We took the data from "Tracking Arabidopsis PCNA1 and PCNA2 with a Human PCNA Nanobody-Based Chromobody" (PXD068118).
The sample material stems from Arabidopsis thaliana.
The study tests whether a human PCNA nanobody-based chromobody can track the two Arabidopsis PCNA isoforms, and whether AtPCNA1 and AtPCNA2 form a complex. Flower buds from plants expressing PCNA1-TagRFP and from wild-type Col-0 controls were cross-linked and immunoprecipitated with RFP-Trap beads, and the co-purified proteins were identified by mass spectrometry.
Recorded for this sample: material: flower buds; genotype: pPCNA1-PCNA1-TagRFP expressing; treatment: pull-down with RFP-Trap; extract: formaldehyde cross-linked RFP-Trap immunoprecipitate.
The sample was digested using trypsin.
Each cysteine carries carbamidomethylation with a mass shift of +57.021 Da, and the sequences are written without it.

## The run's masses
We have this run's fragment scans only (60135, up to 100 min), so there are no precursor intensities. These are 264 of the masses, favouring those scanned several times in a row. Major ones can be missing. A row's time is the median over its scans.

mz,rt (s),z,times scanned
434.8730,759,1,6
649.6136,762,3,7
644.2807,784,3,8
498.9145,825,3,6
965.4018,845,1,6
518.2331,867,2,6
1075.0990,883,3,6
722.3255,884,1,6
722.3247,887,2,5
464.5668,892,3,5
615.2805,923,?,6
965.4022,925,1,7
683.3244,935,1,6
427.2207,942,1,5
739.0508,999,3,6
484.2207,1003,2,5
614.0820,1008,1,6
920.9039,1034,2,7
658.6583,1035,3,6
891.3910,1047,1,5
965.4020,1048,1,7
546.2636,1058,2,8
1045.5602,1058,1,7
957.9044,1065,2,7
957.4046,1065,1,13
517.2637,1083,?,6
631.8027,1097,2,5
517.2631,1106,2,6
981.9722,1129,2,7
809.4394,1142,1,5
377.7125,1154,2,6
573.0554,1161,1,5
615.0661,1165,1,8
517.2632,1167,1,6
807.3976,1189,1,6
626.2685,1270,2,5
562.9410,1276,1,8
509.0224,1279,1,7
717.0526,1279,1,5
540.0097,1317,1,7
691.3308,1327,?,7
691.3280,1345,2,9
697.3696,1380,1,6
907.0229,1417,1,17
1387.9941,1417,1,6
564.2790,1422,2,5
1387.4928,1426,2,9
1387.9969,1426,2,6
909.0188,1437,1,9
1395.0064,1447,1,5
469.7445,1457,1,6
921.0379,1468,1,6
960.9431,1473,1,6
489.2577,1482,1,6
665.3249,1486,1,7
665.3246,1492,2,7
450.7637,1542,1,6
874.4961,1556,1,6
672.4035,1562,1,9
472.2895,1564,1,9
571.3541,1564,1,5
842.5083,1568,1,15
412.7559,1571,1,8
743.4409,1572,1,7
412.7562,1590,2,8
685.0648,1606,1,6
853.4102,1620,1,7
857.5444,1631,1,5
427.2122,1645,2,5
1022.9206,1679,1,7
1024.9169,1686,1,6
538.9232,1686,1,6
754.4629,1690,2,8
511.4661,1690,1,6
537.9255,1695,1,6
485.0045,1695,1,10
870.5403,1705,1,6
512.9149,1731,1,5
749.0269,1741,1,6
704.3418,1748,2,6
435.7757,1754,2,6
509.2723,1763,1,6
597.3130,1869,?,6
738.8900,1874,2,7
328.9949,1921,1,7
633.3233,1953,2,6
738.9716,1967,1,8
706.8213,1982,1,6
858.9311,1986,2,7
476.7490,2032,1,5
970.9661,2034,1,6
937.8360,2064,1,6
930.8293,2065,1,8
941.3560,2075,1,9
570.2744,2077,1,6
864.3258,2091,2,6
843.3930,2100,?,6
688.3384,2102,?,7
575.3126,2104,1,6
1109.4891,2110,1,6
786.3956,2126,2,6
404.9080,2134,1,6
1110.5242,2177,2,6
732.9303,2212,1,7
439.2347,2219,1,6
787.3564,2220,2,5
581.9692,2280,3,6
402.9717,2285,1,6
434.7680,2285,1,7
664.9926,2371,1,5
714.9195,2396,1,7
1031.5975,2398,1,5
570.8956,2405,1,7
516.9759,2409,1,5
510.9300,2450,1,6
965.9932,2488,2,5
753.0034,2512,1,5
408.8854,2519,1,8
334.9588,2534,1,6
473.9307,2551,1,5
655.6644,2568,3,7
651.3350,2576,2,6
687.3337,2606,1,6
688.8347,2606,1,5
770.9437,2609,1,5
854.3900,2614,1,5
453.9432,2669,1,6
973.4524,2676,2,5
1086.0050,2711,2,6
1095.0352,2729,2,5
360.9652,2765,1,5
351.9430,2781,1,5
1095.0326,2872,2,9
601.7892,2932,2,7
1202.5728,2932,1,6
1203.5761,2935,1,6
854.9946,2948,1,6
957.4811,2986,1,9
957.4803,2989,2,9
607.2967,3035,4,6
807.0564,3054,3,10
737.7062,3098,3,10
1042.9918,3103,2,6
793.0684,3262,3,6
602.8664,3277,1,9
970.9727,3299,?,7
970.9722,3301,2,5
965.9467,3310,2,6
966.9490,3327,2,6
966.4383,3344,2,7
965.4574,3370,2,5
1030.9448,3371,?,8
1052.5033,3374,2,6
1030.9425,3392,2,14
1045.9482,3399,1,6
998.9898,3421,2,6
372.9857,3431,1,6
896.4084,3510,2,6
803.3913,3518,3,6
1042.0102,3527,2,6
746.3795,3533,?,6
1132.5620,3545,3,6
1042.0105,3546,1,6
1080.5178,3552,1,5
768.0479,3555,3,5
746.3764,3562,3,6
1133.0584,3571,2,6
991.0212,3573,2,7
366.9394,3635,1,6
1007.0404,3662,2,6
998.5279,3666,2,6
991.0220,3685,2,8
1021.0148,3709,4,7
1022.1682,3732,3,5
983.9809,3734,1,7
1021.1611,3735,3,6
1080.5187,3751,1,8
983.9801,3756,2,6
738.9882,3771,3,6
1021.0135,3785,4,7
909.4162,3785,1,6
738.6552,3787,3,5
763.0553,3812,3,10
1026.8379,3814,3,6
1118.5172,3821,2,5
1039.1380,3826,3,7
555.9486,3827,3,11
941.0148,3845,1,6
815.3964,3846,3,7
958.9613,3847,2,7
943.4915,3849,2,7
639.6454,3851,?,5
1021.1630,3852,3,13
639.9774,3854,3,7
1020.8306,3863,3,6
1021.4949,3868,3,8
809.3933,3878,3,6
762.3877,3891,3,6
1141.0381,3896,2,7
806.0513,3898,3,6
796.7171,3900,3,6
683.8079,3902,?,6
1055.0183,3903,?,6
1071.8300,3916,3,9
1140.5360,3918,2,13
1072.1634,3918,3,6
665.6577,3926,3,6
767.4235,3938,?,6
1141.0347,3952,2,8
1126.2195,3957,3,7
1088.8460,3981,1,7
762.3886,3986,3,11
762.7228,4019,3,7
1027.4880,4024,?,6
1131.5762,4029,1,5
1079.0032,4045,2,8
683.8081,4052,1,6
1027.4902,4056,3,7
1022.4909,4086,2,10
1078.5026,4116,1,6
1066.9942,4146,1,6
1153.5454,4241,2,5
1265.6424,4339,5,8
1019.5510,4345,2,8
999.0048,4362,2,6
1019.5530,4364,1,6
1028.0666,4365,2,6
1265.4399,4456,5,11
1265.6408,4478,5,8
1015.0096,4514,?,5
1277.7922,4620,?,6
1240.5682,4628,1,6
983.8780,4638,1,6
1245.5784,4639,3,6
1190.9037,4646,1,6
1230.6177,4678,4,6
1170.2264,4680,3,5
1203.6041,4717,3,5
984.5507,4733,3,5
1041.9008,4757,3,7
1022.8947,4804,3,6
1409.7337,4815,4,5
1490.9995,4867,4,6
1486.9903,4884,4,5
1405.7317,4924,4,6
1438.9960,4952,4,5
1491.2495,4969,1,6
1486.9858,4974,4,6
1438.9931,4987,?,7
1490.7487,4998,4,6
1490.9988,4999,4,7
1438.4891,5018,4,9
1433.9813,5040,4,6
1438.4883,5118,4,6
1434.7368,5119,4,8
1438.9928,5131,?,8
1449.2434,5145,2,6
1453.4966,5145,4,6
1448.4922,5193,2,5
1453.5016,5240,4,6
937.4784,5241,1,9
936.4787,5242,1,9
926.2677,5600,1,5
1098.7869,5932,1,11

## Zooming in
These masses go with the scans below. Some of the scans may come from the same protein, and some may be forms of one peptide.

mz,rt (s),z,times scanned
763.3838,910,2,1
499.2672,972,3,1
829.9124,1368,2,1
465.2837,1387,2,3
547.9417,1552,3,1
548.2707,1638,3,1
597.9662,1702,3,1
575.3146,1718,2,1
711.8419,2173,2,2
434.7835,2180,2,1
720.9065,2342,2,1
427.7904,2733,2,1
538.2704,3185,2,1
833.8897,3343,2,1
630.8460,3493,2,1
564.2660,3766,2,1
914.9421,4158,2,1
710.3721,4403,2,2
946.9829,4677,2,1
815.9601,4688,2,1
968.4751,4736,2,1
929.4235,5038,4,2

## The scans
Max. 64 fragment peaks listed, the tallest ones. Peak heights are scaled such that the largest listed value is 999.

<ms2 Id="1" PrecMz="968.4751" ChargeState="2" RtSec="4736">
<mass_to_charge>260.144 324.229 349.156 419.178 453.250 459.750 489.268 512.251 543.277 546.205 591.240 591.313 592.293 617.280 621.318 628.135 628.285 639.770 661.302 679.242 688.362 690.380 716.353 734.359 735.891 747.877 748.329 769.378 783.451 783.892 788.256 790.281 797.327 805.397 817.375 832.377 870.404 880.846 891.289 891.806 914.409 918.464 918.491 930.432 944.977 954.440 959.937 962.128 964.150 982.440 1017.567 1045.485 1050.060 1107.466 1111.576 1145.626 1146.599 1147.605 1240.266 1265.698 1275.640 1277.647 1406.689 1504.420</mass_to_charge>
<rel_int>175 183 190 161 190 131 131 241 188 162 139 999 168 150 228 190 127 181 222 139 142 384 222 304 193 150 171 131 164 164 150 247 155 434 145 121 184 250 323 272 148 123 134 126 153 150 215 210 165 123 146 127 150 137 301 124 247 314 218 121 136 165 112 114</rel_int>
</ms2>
Peak labels: y5 at 591.313 | y6 +V at 690.380 | y7 +D at 805.397 | y8 +L at 918.491 | y8^2 at 459.750 | y9 +V at 1017.567 | y10 +E at 1146.599 | y11 +E at 1275.640 | y12 +M at 1406.689 | b5 at 661.302 | b4-H2O at 512.251 | internal TWM at 419.178 | y10 isotope at 1147.605
Best hit: ELTWMEEVLDVESSLR
Match confidence: confident
Also possible: none in contention

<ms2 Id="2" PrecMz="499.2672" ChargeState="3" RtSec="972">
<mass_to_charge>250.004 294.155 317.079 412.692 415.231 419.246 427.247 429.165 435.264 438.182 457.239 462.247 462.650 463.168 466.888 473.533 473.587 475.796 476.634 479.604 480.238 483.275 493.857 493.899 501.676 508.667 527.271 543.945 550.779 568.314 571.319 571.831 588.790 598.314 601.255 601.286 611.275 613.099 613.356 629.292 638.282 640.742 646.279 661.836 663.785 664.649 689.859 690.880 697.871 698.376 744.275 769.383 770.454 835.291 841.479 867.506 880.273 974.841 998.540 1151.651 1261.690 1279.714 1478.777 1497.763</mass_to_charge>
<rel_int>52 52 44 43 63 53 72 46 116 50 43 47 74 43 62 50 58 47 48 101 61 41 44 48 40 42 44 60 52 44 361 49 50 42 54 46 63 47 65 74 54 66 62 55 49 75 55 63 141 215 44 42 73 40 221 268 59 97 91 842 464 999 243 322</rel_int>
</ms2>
Peak labels: y5 at 571.319 | y7 +AK at 770.454 | y8 +P at 867.506 | y11 +GNL at 1151.651 | y12 +Q at 1279.714 | y13^2 +D at 697.871 | b6 at 629.292 | b11^2 at 568.314 | y4-NH3 at 457.239 | y12-H2O at 1261.690 | b6-H2O at 611.275 | y13^2 isotope at 698.376
Best hit: TDQGNLPAKPIGER
Match confidence: confident
Also possible: none in contention

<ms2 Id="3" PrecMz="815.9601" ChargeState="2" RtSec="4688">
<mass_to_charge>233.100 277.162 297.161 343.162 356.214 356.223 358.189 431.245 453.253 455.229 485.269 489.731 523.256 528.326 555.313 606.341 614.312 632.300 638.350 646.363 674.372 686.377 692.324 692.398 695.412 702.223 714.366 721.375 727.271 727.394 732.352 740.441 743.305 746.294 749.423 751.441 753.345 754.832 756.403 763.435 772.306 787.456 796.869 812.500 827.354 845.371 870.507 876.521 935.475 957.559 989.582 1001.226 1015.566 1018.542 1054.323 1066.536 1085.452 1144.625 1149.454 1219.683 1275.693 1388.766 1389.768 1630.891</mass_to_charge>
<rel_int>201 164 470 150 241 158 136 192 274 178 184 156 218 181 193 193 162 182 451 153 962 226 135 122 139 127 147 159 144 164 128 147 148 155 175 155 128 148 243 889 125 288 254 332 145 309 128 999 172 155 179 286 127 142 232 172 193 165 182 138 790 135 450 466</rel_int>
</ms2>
Peak labels: y6 at 692.398 | y7 +A at 763.435 | y8 +L at 876.521 | y13 at 1275.693 | y13^2 at 638.350 | y14 +L at 1388.766 | y15^2 +L at 751.441 | b3 +ELL at 356.214 | y11-NH3 at 1144.625 | y14-NH3^2 at 686.377 | internal LGGN(+0.98) at 343.162
Best hit: ELLGGN(+0.98)GILADFLVAK
Match confidence: likely
Also possible: none in contention

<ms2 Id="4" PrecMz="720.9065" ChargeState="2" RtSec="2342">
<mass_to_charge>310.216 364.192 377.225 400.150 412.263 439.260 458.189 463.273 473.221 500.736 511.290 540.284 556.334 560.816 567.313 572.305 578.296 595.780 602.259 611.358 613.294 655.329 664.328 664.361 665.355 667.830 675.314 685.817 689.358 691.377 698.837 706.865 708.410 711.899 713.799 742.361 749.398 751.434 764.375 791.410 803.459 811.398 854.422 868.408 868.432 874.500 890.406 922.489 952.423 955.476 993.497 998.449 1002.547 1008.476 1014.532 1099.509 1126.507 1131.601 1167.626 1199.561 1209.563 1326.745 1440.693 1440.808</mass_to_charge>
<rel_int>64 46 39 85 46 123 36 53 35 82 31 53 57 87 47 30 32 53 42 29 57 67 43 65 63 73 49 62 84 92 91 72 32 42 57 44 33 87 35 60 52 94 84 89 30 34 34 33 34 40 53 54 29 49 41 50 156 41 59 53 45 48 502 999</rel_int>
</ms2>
Peak labels: y7 at 803.459 | y8 +A at 874.500 | y9 +Q at 1002.547 | y10 +E at 1131.601 | y12^2 +PV at 664.361 | b3 +LPV at 310.216 | b4 +E at 439.260 | b5 +Q at 567.313 | b7 +AI at 751.434 | y5-NH3 at 572.305 | p-H2O^2 at 711.899 | p at 1440.808
Best hit: LPVEQAITNTVQK
Match confidence: probable
Also possible: none in contention

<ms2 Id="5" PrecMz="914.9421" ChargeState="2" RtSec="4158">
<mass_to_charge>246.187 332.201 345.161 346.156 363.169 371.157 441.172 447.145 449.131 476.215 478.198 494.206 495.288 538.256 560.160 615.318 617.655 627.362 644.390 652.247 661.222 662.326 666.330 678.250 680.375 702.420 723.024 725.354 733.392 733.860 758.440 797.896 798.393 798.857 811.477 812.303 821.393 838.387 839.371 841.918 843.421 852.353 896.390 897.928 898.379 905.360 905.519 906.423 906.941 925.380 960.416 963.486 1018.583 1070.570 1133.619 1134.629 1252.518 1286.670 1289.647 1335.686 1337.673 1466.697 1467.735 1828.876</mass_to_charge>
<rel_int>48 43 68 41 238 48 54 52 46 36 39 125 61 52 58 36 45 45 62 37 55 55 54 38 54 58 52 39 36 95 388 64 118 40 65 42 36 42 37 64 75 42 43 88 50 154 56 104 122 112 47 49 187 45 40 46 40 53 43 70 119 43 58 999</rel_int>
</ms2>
Peak labels: y6 at 644.390 | y8 +GG at 758.440 | y9 +F at 905.519 | y10 +L at 1018.583 | y11 +D at 1133.619 | y13 +N(+0.98)S at 1335.686 | y14 +M at 1466.697 | y14^2 at 733.860 | y15^2 +Q at 797.896 | b3 +FSQ at 363.169 | b4 +M at 494.206 | y6-NH3 at 627.362 | y14-NH3^2 at 725.354 | b3-H2O at 345.161 | b6-H2O at 678.250 | p-NH3^2 at 906.423 | p at 1828.876 | internal MN(+0.98)SD at 449.131 | y15^2 isotope at 798.393 | y11 isotope at 1134.629
Best hit: FSQMN(+0.98)SDLFGGVDAIVK
Match confidence: probable
Also possible: none in contention

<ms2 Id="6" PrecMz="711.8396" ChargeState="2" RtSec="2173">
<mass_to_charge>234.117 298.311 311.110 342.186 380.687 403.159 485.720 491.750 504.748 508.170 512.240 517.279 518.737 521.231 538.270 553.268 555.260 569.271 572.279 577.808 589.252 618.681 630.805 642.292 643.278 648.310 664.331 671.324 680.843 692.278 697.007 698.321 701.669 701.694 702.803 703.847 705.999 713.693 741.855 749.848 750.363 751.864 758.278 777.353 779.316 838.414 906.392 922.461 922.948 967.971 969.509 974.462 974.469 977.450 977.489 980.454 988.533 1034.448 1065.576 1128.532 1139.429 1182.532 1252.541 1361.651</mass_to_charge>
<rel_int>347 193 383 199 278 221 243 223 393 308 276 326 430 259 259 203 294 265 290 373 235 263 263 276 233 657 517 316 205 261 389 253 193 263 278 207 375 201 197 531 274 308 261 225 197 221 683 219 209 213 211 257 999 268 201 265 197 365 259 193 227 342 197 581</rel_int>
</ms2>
Peak labels: y5 at 648.310 | y6 +E at 777.353 | y8 +QE at 1034.448 | y10 +AF at 1252.541 | b5 at 517.279 | b8 +EEM at 906.392
Best hit: VAAFQEEMENVR
Match confidence: probable
Also possible: none in contention

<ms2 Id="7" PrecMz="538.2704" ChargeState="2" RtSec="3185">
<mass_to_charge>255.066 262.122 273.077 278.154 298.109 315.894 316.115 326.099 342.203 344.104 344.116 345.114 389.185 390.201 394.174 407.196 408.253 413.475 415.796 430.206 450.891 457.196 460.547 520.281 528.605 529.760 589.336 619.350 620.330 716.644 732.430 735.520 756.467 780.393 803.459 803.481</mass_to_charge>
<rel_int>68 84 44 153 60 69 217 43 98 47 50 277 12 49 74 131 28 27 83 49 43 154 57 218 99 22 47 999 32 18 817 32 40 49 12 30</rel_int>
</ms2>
Peak labels: no assignments
Best hit: no reliable match

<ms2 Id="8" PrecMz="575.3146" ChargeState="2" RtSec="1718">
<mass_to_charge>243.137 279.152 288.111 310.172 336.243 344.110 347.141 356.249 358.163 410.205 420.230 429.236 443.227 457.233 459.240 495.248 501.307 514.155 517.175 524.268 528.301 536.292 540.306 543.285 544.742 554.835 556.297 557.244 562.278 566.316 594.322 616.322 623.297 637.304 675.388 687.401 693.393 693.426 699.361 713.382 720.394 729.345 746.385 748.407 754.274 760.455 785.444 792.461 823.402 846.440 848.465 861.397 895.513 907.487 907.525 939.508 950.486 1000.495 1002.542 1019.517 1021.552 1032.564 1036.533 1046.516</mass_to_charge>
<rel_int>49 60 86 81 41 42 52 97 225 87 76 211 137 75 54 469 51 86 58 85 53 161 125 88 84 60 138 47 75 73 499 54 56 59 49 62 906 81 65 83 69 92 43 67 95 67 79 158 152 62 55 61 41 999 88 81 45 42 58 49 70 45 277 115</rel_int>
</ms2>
Peak labels: y2 +YK at 310.172 | y4 +GQ at 495.248 | y5 +V at 594.322 | y6 +V at 693.393 | y7 +V at 792.461 | y8 +D at 907.487 | y9 +E at 1036.533 | b2 +LE at 243.137 | b3 +D at 358.163 | b4 +V at 457.233 | b5 +V at 556.297 | y9-NH3 at 1019.517 | a4 at 429.236 | a5 at 528.301 | p-H2O^2 at 566.316
Best hit: LEDVVVGQYK
Match confidence: confident
Also possible: none in contention

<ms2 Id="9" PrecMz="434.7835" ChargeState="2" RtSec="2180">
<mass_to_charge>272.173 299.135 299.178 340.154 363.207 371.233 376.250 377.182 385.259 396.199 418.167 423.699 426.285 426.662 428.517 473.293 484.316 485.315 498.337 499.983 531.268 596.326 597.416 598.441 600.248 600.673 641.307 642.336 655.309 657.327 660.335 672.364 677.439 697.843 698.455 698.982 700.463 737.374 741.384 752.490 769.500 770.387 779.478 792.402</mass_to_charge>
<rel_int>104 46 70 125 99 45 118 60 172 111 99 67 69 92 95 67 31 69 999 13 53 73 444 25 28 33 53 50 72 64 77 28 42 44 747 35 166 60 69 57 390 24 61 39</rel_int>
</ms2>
Peak labels: y2 +PR at 272.173 | y3 +I at 385.259 | y4 +L at 498.337 | b3 +LKE at 371.233 | b4 +L at 484.316
Best hit: LKELIPR
Match confidence: possible
Also possible: none in contention

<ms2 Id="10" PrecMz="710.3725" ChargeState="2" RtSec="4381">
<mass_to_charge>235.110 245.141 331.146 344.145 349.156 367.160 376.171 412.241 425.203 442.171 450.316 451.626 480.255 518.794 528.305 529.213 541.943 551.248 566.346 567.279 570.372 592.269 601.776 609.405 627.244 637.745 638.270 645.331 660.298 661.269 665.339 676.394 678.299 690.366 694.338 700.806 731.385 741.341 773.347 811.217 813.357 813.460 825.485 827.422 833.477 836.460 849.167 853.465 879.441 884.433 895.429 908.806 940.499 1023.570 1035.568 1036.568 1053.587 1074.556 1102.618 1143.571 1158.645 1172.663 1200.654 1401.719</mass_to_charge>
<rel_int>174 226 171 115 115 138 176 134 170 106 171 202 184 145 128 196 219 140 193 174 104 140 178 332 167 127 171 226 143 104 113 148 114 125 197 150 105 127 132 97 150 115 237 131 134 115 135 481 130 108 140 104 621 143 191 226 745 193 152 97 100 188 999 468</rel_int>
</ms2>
Peak labels: y3 +FSN at 367.160 | y5 +SL at 567.279 | b5 at 609.405 | b7 +DE at 853.465 | b8 +S at 940.499 | b9 +L at 1053.587 | b10 +F at 1200.654 | y3-H2O at 349.156 | b9-H2O at 1035.568 | b9-NH3 at 1036.568 | a10 at 1172.663 | internal DID at 344.145
Best hit: (+26.02)-IKIDIDESLFSN
Match confidence: unlikely
Also possible: none in contention

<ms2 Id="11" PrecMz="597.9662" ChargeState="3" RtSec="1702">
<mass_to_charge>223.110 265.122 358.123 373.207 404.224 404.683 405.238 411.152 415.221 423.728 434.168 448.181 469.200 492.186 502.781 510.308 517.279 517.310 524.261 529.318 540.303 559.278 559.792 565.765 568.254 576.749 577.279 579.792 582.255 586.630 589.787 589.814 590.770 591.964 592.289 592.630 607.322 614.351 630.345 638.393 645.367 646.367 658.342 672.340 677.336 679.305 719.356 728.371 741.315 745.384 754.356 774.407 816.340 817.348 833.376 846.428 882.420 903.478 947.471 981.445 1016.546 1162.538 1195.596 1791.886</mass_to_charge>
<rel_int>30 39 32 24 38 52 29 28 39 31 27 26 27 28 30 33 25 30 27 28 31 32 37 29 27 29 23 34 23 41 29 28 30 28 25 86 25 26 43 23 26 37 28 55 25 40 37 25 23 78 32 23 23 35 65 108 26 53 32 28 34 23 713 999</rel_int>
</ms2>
Peak labels: y4 at 529.318 | y5 +T at 630.345 | y6 +D at 745.384 | y7 +T at 846.428 | y9 +GL at 1016.546 | y13^2 at 728.371 | b6 at 679.305 | b8 +PG at 833.376 | b10^2 +LT at 524.261 | b11 +D at 1162.538 | y13-H2O^2 at 719.356 | b4-NH3 at 434.168 | b8-NH3 at 816.340 | p-H2O^3 at 591.964 | p-NH3^3 at 592.289 | p at 1791.886
Best hit: KGENDLPGLTDTEKPR and a sodium ion in place of a proton (+21.982 Da), position not fixed by the fragments
Match confidence: probable
Also possible: none in contention

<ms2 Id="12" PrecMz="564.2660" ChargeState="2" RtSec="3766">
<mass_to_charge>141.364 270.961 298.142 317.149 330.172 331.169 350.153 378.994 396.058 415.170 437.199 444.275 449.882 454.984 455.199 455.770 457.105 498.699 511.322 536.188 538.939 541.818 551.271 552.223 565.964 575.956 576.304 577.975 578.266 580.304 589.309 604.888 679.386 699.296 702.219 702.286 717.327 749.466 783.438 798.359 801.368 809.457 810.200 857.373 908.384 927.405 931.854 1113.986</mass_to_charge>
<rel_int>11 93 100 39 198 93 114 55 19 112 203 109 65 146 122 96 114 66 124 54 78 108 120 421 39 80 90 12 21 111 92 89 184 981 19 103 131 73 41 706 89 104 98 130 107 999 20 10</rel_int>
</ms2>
Peak labels: y3 +MMR at 437.199 | y4 +D at 552.223 | y5 +F at 699.296 | y5^2 at 350.153 | y6 +V at 798.359 | y7 +E at 927.405 | b3 +SLE at 330.172 | b5 +VF at 576.304 | y7-H2O^2 at 455.199
Best hit: SLEVFDMMR
Match confidence: confident
Also possible: none in contention

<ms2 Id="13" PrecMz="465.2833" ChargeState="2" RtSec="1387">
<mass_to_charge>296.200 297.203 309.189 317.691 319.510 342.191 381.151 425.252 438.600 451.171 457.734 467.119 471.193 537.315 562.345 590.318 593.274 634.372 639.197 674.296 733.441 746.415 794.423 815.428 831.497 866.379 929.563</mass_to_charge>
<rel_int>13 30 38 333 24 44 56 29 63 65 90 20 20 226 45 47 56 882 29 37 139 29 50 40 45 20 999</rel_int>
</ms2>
Peak labels: y5 at 537.315 | y6 +P at 634.372 | y6^2 at 317.691 | y7 +V at 733.441 | b3 +VPV at 296.200 | p at 929.563
Best hit: VPVPPAPPR
Match confidence: probable
Also possible: none in contention

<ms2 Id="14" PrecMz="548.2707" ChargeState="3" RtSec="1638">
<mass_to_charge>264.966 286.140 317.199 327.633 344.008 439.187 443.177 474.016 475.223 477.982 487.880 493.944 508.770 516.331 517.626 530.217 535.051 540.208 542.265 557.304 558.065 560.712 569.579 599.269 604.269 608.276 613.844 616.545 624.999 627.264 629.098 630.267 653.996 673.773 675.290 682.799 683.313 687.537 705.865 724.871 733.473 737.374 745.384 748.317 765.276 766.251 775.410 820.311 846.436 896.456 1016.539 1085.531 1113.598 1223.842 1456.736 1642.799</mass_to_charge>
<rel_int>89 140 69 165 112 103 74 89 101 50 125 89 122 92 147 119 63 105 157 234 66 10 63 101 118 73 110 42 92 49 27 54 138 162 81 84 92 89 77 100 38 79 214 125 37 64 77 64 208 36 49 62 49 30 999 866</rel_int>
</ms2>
Against scan 11, this peptide measures about 149.09 Da lighter. The peaks in common include scan 11's y6, y7 and y9. Moved by the same mass: that scan's b6 to 530.217 (b5 here).
Peak labels: y6 at 745.384 | y7 +T at 846.436 | y9 +GL at 1016.539 | y9^2 at 508.770 | y10 +P at 1113.598 | y10^2 at 557.304 | y11^2 +L at 613.844 | y13 +N(+0.98)D at 1456.736 | b5 at 530.217 | b6 +P at 627.264 | a6 at 599.269 | p-H2O^3 at 542.265 | p at 1642.799
Best hit: GEN(+0.98)DLPGLTDTEKPR
Match confidence: likely
Also possible: none in contention

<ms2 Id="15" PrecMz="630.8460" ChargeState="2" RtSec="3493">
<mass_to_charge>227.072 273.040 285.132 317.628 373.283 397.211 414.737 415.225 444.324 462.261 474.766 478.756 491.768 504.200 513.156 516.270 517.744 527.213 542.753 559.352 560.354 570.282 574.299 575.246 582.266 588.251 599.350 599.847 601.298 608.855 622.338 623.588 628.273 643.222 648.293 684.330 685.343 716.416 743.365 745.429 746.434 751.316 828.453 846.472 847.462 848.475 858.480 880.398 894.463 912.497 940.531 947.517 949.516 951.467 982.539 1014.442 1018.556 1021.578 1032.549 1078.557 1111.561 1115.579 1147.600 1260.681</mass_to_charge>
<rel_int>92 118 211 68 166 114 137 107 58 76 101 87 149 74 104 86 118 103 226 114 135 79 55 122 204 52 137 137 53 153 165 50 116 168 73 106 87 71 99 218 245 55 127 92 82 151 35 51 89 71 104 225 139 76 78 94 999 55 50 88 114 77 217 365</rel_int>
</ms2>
Peak labels: y3 +LIK at 373.283 | y4 +A at 444.324 | y5 +D at 559.352 | y6 +W at 745.429 | y7 +T at 846.472 | y8 +T at 947.517 | y9 +A at 1018.556 | y10 +E at 1147.600 | y10^2 at 574.299 | b4 at 415.225 | b5 +T at 516.270 | y7-H2O at 828.453 | y7-H2O^2 at 414.737 | b4-H2O at 397.211 | b6-H2O at 684.330 | p-NH3^2 at 622.338
Best hit: IEATTWDALIK
Match confidence: confident
Also possible: none in contention

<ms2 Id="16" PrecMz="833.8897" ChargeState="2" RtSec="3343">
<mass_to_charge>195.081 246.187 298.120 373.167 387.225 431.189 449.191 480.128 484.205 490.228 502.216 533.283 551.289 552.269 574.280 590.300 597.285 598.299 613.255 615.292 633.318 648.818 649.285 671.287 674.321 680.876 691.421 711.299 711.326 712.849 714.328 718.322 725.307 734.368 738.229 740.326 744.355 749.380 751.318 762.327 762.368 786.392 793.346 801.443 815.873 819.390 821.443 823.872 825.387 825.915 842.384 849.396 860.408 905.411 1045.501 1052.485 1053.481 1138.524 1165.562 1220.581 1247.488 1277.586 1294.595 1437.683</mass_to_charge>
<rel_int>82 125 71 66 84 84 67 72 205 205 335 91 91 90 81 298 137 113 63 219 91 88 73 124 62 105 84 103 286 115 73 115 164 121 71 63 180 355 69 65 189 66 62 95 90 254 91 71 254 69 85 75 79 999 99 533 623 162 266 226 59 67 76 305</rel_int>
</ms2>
Peak labels: y4 at 533.283 | y5 +G at 590.300 | y8 +GEE at 905.411 | y9 +F at 1052.485 | y10 +L at 1165.562 | y11 +E at 1294.595 | b4 at 373.167 | b5 +E at 502.216 | b6 +L at 615.292 | b7 +F at 762.368 | b8 +G at 819.390 | y10-H2O^2 at 574.280 | y11-NH3 at 1277.586 | y12-H2O^2 at 674.321 | b5-H2O at 484.205 | b6-H2O at 597.285 | b7-H2O at 744.355 | a7 at 734.368 | p-NH3^2 at 825.387 | y9 isotope at 1053.481
Best hit: ETAAELFGEEGTWAR
Match confidence: confident
Also possible: none in contention

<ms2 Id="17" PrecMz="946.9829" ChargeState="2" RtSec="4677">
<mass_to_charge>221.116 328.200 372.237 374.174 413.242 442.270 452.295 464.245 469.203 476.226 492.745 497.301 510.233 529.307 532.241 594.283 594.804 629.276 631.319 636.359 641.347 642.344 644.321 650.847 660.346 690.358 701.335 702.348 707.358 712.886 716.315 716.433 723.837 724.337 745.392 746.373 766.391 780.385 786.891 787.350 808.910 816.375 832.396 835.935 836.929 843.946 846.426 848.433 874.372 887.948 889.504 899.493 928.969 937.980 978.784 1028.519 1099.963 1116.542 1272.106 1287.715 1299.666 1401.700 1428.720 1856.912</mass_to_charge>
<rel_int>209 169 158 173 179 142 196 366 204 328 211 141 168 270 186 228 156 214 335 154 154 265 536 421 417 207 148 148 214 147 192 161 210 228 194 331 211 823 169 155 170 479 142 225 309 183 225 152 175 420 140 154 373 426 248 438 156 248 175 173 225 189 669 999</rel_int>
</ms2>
Peak labels: y2 +TT at 221.116 | y5 +MEL at 594.283 | y6 +I at 707.358 | b4 at 442.270 | b5 +S at 529.307 | b6 +N(+0.98) at 644.321 | b7 +G at 701.335 | b8 +D at 816.375 | b10 +IV at 1028.519 | b13 +SAI at 1299.666 | b15^2 +ME at 780.385 | b16^2 +L at 836.929 | b13-H2O^2 at 641.347 | p-H2O^2 at 937.980 | internal IME at 374.174
Best hit: ALKESN(+0.98)GDIVSAIMELTT
Match confidence: confident
Also possible: none in contention

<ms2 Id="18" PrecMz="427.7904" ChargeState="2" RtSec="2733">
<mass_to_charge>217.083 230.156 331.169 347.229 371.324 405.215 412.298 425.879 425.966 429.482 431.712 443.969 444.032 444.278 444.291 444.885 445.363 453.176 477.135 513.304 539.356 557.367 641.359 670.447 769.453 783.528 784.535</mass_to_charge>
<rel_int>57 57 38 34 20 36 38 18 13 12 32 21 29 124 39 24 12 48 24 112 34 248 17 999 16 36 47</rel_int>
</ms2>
Peak labels: y3 +VTK at 347.229 | y4 +P at 444.278 | y5 +L at 557.367 | y6 +L at 670.447 | y7 +L at 783.528 | y5-H2O at 539.356
Best hit: ALLLPVTK
Match confidence: confident
Also possible: none in contention

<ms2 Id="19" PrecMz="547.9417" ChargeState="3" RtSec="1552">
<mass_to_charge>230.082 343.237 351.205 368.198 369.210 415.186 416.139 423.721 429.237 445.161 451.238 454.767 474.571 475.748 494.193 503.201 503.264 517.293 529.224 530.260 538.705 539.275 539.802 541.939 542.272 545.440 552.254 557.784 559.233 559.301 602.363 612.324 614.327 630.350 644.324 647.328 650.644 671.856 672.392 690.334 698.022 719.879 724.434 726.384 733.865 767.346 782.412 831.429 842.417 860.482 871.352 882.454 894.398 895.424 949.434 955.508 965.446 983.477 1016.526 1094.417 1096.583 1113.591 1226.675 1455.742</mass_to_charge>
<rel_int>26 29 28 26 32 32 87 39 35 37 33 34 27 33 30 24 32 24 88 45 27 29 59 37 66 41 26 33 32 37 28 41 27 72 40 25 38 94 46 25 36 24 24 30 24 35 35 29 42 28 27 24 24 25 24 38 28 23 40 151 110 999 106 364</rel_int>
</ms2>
Against scan 11, the neutral mass is about 150.07 Da lighter. Shared peaks include scan 11's y5 and y9. Shifted by that mass: that scan's b6 to 529.224 (b5 here).
Peak labels: y5 at 630.350 | y7^2 +TD at 423.721 | y9 +GL at 1016.526 | y10 +P at 1113.591 | y11 +L at 1226.675 | y13 +ND at 1455.742 | b4 at 416.139 | b5 +L at 529.224 | y10-NH3 at 1096.583 | p-H2O^3 at 541.939 | p-NH3^3 at 542.272 | internal PGLT at 369.210
Best hit: GENDLPGLTDTEKPR
Match confidence: probable
Also possible: none in contention

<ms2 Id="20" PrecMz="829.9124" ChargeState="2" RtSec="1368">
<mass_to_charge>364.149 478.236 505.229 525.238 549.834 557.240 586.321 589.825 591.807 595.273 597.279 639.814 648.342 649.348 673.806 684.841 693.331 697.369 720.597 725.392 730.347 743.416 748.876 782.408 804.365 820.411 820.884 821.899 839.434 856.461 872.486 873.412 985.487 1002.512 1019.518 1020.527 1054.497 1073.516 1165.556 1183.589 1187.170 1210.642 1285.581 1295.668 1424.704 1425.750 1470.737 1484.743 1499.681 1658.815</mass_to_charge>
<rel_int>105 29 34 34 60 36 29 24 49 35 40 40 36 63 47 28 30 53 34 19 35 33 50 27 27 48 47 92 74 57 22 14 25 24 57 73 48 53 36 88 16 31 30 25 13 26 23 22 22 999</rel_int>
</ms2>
Peak labels: y5 at 586.321 | y7 +NR at 856.461 | y8 +Y at 1019.518 | y9^2 +Y at 591.807 | y10 +I at 1295.668 | y10^2 at 648.342 | y11 +E at 1424.704 | b3 +YAE at 364.149 | b8 at 1073.516 | b10 +PD at 1285.581 | y6-NH3 at 725.392 | y7-NH3 at 839.434 | y8-NH3 at 1002.512 | y9-NH3 at 1165.556 | p at 1658.815 | internal YYNR at 597.279 | y8 isotope at 1020.527
Best hit: YAEIYYNRPDVQK
Match confidence: confident
Also possible: none in contention

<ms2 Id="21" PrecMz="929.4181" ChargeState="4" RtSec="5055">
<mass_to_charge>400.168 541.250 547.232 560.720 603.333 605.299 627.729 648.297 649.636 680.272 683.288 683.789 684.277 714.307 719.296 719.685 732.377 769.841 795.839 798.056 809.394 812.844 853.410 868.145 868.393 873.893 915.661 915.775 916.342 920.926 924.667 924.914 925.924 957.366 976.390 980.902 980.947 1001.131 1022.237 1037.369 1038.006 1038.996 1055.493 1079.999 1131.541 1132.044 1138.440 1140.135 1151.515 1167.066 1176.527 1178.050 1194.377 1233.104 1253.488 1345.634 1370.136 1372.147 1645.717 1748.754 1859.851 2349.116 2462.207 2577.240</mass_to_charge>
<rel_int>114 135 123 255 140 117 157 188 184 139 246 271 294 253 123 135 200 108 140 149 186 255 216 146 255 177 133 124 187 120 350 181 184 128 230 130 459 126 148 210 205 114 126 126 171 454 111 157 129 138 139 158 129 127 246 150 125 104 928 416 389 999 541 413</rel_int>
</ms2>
Peak labels: y13 at 1645.717 | y14^2 +T at 873.893 | y15 +L at 1859.851 | y16^2 +T at 980.947 | y19^2 +STL at 1131.541 | y20 +S at 2349.116 | y21 +L at 2462.207 | y22 +N(+0.98) at 2577.240 | y25^3 +CTY at 1001.131 | b7 at 714.307 | b10 +CTY at 1138.440 | b11 +N(+0.98) at 1253.488 | b9-H2O at 957.366 | p-H2O^4 at 924.914 | y19^2 isotope at 1132.044
Best hit: TPQNSADCTYN(+0.98)LSSTLTLTSTQYNSHKEYTCK
Match confidence: possible
Also possible: TPQNSADCTYNLSSTLTLTSTQYNSHKEYTCK picked at isotope +1 (unlikely)
A deamidated peptide is hard to tell from a heavier isotope of the unmodified one.

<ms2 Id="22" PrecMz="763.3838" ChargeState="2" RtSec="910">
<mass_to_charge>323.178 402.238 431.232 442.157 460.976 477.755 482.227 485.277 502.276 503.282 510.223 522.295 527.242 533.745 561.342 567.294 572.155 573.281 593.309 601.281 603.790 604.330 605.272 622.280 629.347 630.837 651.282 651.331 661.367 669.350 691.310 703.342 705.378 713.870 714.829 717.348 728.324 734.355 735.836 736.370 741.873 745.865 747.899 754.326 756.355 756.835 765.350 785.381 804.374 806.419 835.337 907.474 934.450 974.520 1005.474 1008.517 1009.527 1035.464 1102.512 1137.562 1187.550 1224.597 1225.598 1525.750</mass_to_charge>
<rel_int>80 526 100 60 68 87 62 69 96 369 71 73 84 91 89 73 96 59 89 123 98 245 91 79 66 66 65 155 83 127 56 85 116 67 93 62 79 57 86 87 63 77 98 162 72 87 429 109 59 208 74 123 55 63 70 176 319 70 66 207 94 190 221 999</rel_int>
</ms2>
Peak labels: y4 at 402.238 | y5 +T at 503.282 | y6 +T at 604.330 | y7 +T at 705.378 | y8 +T at 806.419 | y9 +T at 907.474 | y10 +T at 1008.517 | y11 +E at 1137.562 | y12 +S at 1224.597 | y13^2 +L at 669.350 | y5-H2O at 485.277 | y12-H2O^2 at 603.790 | b6-H2O at 601.281 | b10-H2O at 1005.474 | p at 1525.750 | y12 isotope at 1225.598
Best hit: TSLSETTTTTTPTGK
Match confidence: confident
Also possible: none in contention

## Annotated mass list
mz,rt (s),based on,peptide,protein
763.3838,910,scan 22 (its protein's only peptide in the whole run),TSLSETTTTTTPTGK,At5g16730 (rests on one peptide)
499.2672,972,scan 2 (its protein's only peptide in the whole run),TDQGNLPAKPIGER,RPL2-N (rests on one peptide)
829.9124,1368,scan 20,YAEIYYNRPDVQK,SCPL25
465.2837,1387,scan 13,VPVPPAPPR,RPS31
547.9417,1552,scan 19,GENDLPGLTDTEKPR,RPS6A
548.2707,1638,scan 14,GEN(+0.98)DLPGLTDTEKPR (uncertain),"RPS6A, if the peptide is right"
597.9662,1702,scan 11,KGENDLPGLTDTEKPR + a sodium ion in place of a proton (+21.982 Da) (site open),RPS6A
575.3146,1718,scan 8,LEDVVVGQYK,G6PD1
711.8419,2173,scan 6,VAAFQEEMENVR,CDC5
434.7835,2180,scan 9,LKELIPR (uncertain),-
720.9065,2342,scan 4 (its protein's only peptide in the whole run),LPVEQAITNTVQK,AT5G66420 protein (Q9FJZ7) (rests on one peptide)
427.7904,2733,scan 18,ALLLPVTK,hypothetical protein (A0A7G2DQB0)
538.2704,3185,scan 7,no label,-
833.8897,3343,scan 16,ETAAELFGEEGTWAR,EIF(ISO)4G1
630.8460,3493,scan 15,IEATTWDALIK,At1g80270
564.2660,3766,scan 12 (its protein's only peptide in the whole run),SLEVFDMMR,PPR4 (rests on one peptide)
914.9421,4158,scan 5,FSQMN(+0.98)SDLFGGVDAIVK,At2g21390
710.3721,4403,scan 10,(+26.02)-IKIDIDESLFSN (only a guess),"RPS31, if the peptide is right"
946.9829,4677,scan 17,ALKESN(+0.98)GDIVSAIMELTT,At4g10480
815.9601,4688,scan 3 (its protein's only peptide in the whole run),ELLGGN(+0.98)GILADFLVAK (uncertain),"ACX4, if the peptide is right (rests on one peptide)"
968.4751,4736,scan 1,ELTWMEEVLDVESSLR,At1g09620
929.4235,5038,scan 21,TPQNSADCTYN(+0.98)LSSTLTLTSTQYNSHKEYTCK (uncertain),-

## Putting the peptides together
- Scans 11 and 19: 2 peptides of Small ribosomal subunit protein eS6z (RPS6A, O48549). These scans cover residues 118-133 of its 250 residues. Scan 14 may belong here too.